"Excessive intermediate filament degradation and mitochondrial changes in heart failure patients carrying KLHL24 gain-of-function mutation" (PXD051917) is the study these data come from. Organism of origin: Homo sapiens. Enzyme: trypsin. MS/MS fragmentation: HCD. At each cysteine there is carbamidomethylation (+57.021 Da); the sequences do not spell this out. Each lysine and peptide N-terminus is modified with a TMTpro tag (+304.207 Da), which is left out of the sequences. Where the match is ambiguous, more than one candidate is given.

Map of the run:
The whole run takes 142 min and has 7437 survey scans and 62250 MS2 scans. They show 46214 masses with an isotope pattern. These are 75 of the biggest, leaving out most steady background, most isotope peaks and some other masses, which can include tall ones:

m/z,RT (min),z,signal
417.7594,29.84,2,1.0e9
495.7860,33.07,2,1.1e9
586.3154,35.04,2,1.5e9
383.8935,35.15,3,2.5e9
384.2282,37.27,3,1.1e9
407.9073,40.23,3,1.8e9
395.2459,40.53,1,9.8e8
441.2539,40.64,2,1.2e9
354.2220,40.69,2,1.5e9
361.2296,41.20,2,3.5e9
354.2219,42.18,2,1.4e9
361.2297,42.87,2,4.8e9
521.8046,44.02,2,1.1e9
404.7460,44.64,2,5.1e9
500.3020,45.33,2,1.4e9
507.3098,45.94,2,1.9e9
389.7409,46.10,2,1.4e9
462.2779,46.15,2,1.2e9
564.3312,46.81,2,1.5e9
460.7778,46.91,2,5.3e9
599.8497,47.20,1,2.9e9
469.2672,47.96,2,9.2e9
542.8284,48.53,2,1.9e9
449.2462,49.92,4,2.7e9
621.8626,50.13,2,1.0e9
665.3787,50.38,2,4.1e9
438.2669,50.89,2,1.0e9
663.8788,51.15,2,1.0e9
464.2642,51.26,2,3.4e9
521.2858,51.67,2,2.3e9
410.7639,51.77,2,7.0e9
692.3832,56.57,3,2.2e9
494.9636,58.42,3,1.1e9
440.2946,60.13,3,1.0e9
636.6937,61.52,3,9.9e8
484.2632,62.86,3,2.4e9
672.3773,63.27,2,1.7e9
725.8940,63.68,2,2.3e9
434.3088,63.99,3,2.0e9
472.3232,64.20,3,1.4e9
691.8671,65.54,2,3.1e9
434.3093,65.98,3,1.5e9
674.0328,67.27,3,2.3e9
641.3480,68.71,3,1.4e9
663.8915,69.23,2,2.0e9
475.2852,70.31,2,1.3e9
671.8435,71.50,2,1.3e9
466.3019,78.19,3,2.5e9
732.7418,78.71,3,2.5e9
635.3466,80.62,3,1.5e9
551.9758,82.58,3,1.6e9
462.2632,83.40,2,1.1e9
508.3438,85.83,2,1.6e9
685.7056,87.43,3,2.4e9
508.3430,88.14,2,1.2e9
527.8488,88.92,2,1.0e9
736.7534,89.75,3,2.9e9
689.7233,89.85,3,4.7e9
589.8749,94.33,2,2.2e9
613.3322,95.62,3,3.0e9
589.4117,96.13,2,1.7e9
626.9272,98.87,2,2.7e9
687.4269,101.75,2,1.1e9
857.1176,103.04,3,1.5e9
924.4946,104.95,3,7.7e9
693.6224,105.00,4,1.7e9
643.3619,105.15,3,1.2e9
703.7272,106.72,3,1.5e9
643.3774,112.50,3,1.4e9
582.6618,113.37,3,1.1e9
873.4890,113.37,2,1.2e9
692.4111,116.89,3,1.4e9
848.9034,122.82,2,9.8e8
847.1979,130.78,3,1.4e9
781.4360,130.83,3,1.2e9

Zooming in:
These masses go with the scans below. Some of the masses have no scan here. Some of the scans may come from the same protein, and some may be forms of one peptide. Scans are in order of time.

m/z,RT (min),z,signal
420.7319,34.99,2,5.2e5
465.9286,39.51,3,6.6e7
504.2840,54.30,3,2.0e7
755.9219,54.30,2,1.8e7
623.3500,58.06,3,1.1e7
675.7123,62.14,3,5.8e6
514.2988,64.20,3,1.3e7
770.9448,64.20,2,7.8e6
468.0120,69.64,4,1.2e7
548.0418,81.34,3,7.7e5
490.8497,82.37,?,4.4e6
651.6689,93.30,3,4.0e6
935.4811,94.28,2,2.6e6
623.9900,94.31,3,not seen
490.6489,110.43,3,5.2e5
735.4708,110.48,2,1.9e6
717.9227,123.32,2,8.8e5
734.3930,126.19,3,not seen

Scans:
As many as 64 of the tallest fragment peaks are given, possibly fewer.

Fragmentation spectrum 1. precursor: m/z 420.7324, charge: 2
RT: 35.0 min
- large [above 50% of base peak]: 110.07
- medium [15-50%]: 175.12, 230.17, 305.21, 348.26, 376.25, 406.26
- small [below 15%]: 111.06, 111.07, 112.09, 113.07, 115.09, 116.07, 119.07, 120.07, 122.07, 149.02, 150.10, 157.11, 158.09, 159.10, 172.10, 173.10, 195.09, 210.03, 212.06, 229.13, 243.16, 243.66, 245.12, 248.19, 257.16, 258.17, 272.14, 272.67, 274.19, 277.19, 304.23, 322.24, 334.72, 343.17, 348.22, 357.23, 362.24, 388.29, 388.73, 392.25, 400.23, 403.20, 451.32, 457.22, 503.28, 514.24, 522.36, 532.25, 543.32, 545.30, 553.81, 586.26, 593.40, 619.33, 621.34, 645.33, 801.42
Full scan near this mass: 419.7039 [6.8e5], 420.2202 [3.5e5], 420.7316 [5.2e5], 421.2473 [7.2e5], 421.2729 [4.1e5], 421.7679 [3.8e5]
Top candidate: unknown

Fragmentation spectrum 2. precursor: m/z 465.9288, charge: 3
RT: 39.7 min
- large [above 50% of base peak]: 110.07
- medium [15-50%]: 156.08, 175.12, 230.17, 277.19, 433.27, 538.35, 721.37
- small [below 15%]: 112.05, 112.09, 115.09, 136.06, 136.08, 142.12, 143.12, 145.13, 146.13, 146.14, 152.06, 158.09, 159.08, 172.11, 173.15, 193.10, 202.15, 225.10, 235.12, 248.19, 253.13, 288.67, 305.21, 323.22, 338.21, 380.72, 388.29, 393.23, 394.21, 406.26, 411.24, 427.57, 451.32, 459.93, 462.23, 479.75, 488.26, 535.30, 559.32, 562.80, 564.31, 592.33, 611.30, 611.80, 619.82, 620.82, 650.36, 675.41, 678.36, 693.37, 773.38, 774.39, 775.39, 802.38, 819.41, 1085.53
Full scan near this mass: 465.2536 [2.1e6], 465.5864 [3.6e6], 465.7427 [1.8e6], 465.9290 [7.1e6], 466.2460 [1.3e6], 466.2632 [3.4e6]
Top candidate: TEGEHSK (prob. 0.99)
From: TIP41-like protein (TIPRL, O75663)
Interpreted peaks: 110.07 imm H; 721.37 b4; 538.35 y2; 592.33 b3; 305.21 cleaved tag; 451.32 y1; 693.37 a4; 338.21 y3²⁺; 406.26 b1; 535.30 b2; 675.41 y3; 459.93 precursor-H2O³⁺

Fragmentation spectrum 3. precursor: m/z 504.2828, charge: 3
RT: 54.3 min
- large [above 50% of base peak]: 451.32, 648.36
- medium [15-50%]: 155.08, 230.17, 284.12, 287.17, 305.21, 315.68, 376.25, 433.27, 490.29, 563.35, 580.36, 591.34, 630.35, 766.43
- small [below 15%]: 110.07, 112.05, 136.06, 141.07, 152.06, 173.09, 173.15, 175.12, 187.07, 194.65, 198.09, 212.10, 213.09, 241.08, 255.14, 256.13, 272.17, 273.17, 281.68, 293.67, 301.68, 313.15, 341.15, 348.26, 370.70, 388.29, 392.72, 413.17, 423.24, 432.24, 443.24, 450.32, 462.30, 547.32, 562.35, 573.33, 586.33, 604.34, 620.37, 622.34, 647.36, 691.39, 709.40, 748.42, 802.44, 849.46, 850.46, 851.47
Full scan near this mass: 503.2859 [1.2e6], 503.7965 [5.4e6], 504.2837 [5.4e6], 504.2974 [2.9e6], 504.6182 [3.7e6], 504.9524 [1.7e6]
Top candidate: AGGTGPGEEK (prob. 0.99)
From: Acylamino-acid-releasing enzyme (APEH, P13798)
Interpreted peaks: 648.36 b5; 451.32 y1; 580.36 y2; 155.08 internal GP; 591.34 b4; 766.43 y4; 376.25 b1; 490.29 b3; 284.12 internal PGE; 630.35 b5-H2O; 305.21 cleaved tag; 563.35 a4; 433.27 b2; 562.35 y2-H2O; 709.40 y3; 573.33 b4-H2O; 748.42 y4-H2O; 212.10 internal GPG; 432.24 y5²⁺; 802.44 b7; 620.37 a5; 256.13 internal TGP; 348.26 a1; 281.68 y2-H2O²⁺; 691.39 y3-H2O; 423.24 y5-H2O²⁺; 313.15 internal GTGP; 413.17 internal PGEE; 341.15 internal GPGE; 462.30 a3; 187.07 internal GE

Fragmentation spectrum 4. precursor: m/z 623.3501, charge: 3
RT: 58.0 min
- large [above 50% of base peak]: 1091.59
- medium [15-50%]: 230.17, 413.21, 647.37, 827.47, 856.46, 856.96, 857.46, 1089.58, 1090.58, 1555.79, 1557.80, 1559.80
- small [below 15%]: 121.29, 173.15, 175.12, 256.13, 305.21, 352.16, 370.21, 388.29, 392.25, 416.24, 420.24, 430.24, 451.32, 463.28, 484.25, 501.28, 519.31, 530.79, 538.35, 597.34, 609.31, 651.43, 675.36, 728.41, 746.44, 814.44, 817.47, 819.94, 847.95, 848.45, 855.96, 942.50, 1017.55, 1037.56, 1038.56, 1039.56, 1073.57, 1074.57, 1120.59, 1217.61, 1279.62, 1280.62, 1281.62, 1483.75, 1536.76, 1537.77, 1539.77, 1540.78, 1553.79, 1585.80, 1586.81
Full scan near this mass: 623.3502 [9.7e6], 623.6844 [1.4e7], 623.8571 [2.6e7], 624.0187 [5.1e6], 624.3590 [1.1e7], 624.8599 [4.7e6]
Top candidate: SAPDRQEEISK (prob. 0.90)
From: Protein argonaute-2 (AGO2, Q9UKV8)
Interpreted peaks: 647.37 a4; 463.28 b2; 538.35 y2; 675.36 b4; 451.32 y1; 597.34 y7²⁺; 305.21 cleaved tag; 942.50 b6-NH3; 392.25 b1; 651.43 y3; 609.31 b8²⁺; 1217.61 b8; 416.24 b5²⁺; 814.44 b5-NH3

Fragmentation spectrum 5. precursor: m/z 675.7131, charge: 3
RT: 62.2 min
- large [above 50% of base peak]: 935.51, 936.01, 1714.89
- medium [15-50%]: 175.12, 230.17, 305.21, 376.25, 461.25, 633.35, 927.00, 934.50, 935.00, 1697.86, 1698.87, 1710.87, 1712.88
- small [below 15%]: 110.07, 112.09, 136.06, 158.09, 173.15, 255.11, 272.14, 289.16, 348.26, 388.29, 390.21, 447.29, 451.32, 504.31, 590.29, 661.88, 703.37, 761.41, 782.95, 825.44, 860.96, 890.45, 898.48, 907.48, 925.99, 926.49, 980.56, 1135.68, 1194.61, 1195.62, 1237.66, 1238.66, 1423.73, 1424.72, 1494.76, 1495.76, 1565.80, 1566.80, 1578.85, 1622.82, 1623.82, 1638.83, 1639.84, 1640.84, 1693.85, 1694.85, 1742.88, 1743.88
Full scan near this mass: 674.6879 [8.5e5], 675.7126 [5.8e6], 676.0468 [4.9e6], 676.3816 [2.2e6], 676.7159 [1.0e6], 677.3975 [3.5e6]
Top candidate: AAGEQEKLEATNR (prob. 0.99)
From: Pre-mRNA-splicing factor ATP-dependent RNA helicase DHX16 (DHX16, O60231)
Interpreted peaks: 175.12 y1; 461.25 y4; 305.21 cleaved tag; 376.25 b1; 633.35 b4; 447.29 b2; 703.37 y6; 590.29 y5; 348.26 a1; 272.14 y2-NH3; 661.88 b7²⁺; 504.31 b3; 890.45 b6; 761.41 b5; 825.44 y12²⁺; 112.09 imm R-NH3; 390.21 y3; 782.95 b9²⁺; 289.16 y2; 158.09 y1-NH3; 1578.85 y11; 1135.68 y7

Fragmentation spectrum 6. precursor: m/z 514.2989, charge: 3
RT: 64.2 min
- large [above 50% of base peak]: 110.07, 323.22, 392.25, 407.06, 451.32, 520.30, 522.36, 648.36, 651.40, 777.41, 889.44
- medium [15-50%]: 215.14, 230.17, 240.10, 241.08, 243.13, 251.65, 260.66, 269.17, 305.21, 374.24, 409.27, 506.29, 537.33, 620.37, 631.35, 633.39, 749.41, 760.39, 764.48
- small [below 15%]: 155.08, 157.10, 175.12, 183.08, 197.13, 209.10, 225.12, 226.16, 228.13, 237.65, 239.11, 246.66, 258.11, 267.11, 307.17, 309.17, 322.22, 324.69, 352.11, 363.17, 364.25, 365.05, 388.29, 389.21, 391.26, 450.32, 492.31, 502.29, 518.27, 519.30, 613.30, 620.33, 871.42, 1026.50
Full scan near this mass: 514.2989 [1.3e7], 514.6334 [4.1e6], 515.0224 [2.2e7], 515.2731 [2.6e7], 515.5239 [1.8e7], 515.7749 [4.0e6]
Top candidate: SQQELEAK (prob. 0.99)
From: Cytoskeleton-associated protein 5 (CKAP5, Q14008)
Interpreted peaks: 777.41 b4; 520.30 b2; 522.36 y2; 451.32 y1; 392.25 b1; 648.36 b3; 651.40 y3; 305.21 cleaved tag; 749.41 a4; 374.24 y4-NH3²⁺; 240.10 internal QE-H2O; 215.14 internal EL-CO; 633.39 y3-H2O; 764.48 y4; 620.37 a3; 243.13 internal EL; 502.29 b2-H2O; 492.31 a2; 364.25 a1; 258.11 internal QE; 226.16 y1²⁺; 225.12 internal EL-H2O

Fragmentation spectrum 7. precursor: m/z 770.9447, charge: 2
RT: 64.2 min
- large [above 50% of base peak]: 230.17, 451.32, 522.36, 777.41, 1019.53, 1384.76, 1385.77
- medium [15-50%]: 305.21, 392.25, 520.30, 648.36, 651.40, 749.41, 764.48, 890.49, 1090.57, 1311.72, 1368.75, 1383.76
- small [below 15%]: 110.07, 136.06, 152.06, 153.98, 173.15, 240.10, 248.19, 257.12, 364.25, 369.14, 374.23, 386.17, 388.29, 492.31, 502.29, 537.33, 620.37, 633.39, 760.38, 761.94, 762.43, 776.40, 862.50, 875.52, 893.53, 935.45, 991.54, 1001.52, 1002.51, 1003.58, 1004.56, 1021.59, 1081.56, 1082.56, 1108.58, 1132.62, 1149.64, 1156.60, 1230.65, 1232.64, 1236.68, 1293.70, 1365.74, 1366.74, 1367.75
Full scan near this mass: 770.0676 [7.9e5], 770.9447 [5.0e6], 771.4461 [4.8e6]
Same neutral mass as scan 6, at another charge and at about the same time. The peaks in common include that scan's b1, b2, b3, b4, y1, y2, y3 and y4.
Top candidate: SQQELEAK (prob. 0.99)
From: Cytoskeleton-associated protein 5 (CKAP5, Q14008)
Interpreted peaks: 777.41 b4; 1019.53 b6; 451.32 y1; 522.36 y2; 890.49 b5; 392.25 b1; 648.36 b3; 651.40 y3; 305.21 cleaved tag; 764.48 y4; 1090.57 b7; 520.30 b2; 749.41 a4; 893.53 y5; 620.37 a3; 862.50 a5; 1021.59 y6; 991.54 a6; 492.31 a2; 364.25 a1; 1149.64 y7; 502.29 b2-H2O; 762.43 precursor-NH3²⁺; 633.39 y3-H2O; 1004.56 y6-NH3; 1132.62 y7-NH3; 875.52 y5-H2O; 761.94 precursor-H2O²⁺; 386.17 internal QQE; 760.38 b4-NH3; 1002.51 b6-NH3; 257.12 internal QQ; 374.23 y4-NH3²⁺; 1003.58 y6-H2O; 1001.52 b6-H2O

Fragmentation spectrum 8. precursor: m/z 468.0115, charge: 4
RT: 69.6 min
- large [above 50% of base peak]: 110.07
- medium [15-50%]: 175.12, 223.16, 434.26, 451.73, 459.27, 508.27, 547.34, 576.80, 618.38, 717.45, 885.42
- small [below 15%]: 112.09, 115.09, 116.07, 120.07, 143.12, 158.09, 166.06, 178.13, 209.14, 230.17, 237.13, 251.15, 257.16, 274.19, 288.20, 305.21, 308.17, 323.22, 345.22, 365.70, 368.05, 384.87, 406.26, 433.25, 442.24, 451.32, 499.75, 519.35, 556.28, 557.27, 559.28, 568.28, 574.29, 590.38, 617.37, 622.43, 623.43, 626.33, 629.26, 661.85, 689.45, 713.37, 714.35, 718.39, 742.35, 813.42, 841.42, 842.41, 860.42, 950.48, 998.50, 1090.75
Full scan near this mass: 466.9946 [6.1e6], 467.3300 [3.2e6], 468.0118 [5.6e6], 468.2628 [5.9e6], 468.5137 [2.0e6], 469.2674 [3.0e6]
Top candidate: EIAVHIGDRDNAVR (prob. 0.99)
From: Cytoskeleton-associated protein 5 (CKAP5, Q14008)
Interpreted peaks: 110.07 imm H; 434.26 b1; 618.38 b3; 508.27 y9²⁺; 547.34 b2; 175.12 y1; 451.73 y8²⁺; 576.80 y10²⁺; 223.16 internal HI-CO; 717.45 b4; 885.42 y8-NH3; 459.27 y4; 384.87 y10³⁺; 365.70 y6²⁺; 661.85 y12²⁺; 251.15 internal HI; 568.28 y10-NH3²⁺; 998.50 y9-NH3; 626.33 y11²⁺; 305.21 cleaved tag; 237.13 internal VH; 718.39 y13²⁺; 406.26 a1; 519.35 a2; 574.29 y5; 308.17 internal AVH; 158.09 y1-NH3; 590.38 a3; 112.09 imm R-NH3; 345.22 y3; 689.45 a4; 557.27 y5-NH3; 442.24 y4-NH3; 499.75 y9-NH3²⁺; 274.19 y2; 713.37 y6-NH3; 556.28 y5-H2O; 209.14 internal VH-CO; 257.16 y2-NH3

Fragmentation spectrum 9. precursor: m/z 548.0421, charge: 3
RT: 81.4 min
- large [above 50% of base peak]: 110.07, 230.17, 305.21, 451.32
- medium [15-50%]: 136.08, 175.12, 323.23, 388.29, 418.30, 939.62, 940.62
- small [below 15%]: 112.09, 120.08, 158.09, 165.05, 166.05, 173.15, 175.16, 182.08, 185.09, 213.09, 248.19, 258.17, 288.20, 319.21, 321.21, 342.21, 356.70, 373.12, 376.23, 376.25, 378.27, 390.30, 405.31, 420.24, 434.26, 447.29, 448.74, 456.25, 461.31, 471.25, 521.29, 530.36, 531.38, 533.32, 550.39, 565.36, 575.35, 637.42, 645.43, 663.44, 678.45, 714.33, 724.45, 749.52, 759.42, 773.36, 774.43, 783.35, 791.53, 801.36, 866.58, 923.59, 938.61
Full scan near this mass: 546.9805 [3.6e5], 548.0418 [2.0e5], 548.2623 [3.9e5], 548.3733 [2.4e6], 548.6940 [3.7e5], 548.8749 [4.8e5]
Top candidate: no peptide assigned

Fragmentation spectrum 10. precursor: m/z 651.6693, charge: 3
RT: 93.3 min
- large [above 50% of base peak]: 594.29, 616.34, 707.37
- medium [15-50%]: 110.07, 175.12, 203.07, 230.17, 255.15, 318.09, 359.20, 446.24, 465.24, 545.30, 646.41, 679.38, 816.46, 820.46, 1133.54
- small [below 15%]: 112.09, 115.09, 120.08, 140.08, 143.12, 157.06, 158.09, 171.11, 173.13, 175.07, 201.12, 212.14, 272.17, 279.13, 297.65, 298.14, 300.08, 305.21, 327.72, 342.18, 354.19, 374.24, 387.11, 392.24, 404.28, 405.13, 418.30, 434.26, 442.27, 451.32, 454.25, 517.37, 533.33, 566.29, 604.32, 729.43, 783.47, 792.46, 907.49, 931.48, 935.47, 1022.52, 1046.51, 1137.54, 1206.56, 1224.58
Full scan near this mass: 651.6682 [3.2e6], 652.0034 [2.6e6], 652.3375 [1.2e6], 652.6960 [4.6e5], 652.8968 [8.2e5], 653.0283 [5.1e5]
Top candidate: CELLSDDSLAVSSPR (prob. 0.99)
From: Acylamino-acid-releasing enzyme (APEH, P13798)
Interpreted peaks: 594.29 b2; 707.37 b3; 616.34 y6; 545.30 y5; 255.15 y2-NH3; 446.24 y4; 820.46 b4; 465.24 b1; 175.12 y1; 203.07 internal SD; 816.46 y8; 1133.54 y11; 679.38 a3; 318.09 internal SDD; 359.20 y3; 729.43 y7; 272.17 y2; 566.29 a2; 305.21 cleaved tag; 931.48 y9; 1206.56 b8-H2O; 300.08 internal SDD-H2O; 201.12 internal LS; 1046.51 y10; 175.07 internal SS; 173.13 internal LS-CO; 907.49 b5; 342.18 y3-NH3; 157.06 internal SS-H2O; 1137.54 b7; 158.09 y1-NH3; 405.13 internal SDDS; 1022.52 b6; 143.12 internal AV-CO; 112.09 imm R-NH3; 1224.58 b8; 792.46 a4; 171.11 internal AV

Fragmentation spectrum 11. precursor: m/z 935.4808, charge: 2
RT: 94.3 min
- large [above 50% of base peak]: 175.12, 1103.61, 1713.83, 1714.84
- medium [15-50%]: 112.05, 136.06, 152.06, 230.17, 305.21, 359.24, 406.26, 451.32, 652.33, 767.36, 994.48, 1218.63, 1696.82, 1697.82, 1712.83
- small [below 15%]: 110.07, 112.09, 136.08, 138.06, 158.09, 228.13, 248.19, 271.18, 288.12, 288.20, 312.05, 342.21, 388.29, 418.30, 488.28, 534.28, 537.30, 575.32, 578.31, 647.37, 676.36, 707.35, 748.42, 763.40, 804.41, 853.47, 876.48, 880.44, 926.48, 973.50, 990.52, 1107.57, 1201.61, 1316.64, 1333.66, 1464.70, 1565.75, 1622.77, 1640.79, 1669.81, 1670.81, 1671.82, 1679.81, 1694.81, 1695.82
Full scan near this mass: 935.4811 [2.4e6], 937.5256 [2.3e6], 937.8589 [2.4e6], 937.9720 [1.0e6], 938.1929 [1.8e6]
Top candidate: TMDDLNLSTSEALR (prob. 0.99)
From: Diacylglycerol kinase alpha (DGKA, P23743)
Interpreted peaks: 1103.61 y10; 175.12 y1; 1218.63 y11; 767.36 b4; 359.24 y3; 305.21 cleaved tag; 406.26 b1; 994.48 b6; 652.33 b3; 990.52 y9; 1464.70 y13; 763.40 y7; 880.44 b5; 1333.66 y12; 876.48 y8; 537.30 b2; 112.09 imm R-NH3; 271.18 y2-NH3; 1107.57 b7; 158.09 y1-NH3; 926.48 precursor-H2O²⁺; 575.32 y5; 973.50 y9-NH3; 1201.61 y11-NH3; 288.20 y2; 342.21 y3-NH3; 288.12 internal SEA; 676.36 y6; 488.28 y4; 228.13 internal LN; 1316.64 y12-NH3

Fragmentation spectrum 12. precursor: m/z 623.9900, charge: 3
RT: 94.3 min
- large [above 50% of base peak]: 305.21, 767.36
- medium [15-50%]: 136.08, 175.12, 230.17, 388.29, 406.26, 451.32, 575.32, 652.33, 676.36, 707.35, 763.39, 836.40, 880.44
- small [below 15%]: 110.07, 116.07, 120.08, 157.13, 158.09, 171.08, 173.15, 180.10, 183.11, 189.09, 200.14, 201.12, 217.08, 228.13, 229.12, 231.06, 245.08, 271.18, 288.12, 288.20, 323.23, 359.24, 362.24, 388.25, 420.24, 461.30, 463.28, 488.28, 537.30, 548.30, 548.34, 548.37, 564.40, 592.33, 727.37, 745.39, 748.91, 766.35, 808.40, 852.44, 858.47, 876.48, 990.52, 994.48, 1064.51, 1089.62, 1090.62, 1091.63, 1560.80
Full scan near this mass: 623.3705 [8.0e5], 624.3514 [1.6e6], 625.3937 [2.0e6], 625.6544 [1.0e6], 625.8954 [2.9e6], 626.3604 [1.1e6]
Same neutral mass as scan 11, in a different charge state and at about the same time. Shared peaks include scan 11's y2, y3, y4, y5, y6, y7, y8 and y9.
Top candidate: TMDDLNLSTSEALR (prob. 0.99)
From: Diacylglycerol kinase alpha (DGKA, P23743)
Interpreted peaks: 767.36 b4; 305.21 cleaved tag; 763.39 y7; 175.12 y1; 676.36 y6; 406.26 b1; 880.44 b5; 652.33 b3; 575.32 y5; 994.48 b6; 876.48 y8; 537.30 b2; 359.24 y3; 990.52 y9; 217.08 internal SE; 201.12 internal LS; 288.12 internal SEA; 228.13 internal LN; 488.28 y4; 158.09 y1-NH3; 200.14 internal LN-CO; 183.11 internal LS-H2O; 189.09 internal ST; 271.18 y2-NH3; 288.20 y2; 229.12 internal DL; 858.47 y8-H2O; 231.06 internal DD; 171.08 internal ST-H2O; 745.39 y7-H2O; 852.44 a5

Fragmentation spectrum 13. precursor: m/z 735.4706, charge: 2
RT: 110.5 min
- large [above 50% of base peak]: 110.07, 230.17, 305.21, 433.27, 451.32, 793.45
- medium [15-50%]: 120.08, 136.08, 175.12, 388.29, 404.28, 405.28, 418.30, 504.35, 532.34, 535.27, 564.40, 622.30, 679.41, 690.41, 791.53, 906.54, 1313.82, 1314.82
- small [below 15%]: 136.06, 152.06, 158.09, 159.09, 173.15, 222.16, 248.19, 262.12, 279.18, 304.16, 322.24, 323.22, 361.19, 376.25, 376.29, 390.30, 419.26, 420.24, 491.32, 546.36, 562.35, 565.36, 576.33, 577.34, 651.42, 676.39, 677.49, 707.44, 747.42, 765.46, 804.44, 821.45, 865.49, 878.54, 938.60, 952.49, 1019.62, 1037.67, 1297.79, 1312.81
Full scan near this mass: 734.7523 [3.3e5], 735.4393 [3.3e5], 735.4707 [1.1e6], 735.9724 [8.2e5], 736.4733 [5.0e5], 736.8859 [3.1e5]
Top candidate: QVFNLLK (prob. 0.99)
From: Diacylglycerol kinase alpha (DGKA, P23743)
Interpreted peaks: 451.32 y1; 433.27 b1; 305.21 cleaved tag; 793.45 b4; 532.34 b2; 906.54 b5; 564.40 y2; 120.08 imm F; 679.41 b3; 405.28 a1; 791.53 y4; 504.35 a2; 1019.62 b6; 677.49 y3; 938.60 y5; 878.54 a5; 1037.67 y6; 651.42 a3; 262.12 internal FN; 765.46 a4; 361.19 internal VFN

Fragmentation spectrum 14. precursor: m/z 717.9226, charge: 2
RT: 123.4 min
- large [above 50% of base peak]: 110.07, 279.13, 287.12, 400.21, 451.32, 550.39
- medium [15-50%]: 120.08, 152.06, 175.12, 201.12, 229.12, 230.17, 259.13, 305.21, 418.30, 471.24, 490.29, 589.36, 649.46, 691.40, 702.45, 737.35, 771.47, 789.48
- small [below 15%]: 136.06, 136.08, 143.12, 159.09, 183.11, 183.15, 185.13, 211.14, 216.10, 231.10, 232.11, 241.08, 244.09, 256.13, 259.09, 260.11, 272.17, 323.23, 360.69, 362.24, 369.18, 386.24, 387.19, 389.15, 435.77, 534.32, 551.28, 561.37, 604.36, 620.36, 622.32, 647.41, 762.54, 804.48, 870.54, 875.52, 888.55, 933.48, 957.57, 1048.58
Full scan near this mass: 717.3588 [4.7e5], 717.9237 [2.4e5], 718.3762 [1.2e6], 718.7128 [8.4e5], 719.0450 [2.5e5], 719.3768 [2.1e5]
Top candidate: none found

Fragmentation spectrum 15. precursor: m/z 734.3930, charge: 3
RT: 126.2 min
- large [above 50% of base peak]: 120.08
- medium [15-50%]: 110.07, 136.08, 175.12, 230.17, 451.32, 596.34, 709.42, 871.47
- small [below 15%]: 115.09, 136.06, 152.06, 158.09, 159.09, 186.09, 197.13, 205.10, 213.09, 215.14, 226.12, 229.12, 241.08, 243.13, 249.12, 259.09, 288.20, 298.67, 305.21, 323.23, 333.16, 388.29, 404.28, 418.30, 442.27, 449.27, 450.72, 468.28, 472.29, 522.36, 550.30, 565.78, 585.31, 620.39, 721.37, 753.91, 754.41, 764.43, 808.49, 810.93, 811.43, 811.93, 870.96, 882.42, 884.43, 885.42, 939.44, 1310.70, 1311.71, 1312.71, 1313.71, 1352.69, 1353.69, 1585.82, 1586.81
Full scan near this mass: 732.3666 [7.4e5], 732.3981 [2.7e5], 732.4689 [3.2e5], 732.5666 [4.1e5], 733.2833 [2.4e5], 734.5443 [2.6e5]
Top candidate: YQLVLEEEETIEFVR (prob. 0.99)
From: Pre-mRNA-splicing factor ATP-dependent RNA helicase DHX16 (DHX16, O60231)
Interpreted peaks: 120.08 imm F; 136.08 imm Y; 175.12 y1; 709.42 b3; 596.34 b2; 305.21 cleaved tag; 808.49 b4; 764.43 y6; 468.28 b1; 158.09 y1-NH3; 550.30 y4

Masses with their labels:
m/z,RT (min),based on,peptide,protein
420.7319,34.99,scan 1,unassigned,-
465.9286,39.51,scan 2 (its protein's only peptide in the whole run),TEGEHSK,TIPRL (rests on one peptide)
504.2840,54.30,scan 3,AGGTGPGEEK,APEH
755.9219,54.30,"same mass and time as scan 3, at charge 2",AGGTGPGEEK,APEH
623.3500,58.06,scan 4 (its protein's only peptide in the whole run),SAPDRQEEISK,AGO2 (rests on one peptide)
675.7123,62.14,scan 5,AAGEQEKLEATNR,DHX16
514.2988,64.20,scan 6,SQQELEAK,CKAP5
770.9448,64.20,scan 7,SQQELEAK,CKAP5
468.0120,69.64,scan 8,EIAVHIGDRDNAVR,CKAP5
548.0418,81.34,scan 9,unassigned,-
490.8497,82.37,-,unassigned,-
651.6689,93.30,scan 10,CELLSDDSLAVSSPR,APEH
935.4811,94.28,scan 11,TMDDLNLSTSEALR,DGKA
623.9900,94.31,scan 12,TMDDLNLSTSEALR,DGKA
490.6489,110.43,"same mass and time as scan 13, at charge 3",QVFNLLK,DGKA
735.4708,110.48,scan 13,QVFNLLK,DGKA
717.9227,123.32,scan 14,unassigned,-
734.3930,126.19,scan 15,YQLVLEEEETIEFVR,DHX16

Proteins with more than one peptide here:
- Scans 3 and 10: 2 peptides of Acylamino-acid-releasing enzyme (APEH, P13798). These scans cover residues 109-118 and 292-306 of its 732 residues.
- Scans 5 and 15: 2 peptides of Pre-mRNA-splicing factor ATP-dependent RNA helicase DHX16 (DHX16, O60231). These scans cover residues 285-297 and 353-367 of its 1041 residues.
- Scans 6, 7 and 8: 2 peptides of Cytoskeleton-associated protein 5 (CKAP5, Q14008). These scans cover residues 234-241 and 1370-1383 of its 2032 residues.
- Scans 11, 12 and 13: 2 peptides of Diacylglycerol kinase alpha (DGKA, P23743). These scans cover residues 354-367 and 405-411 of its 735 residues.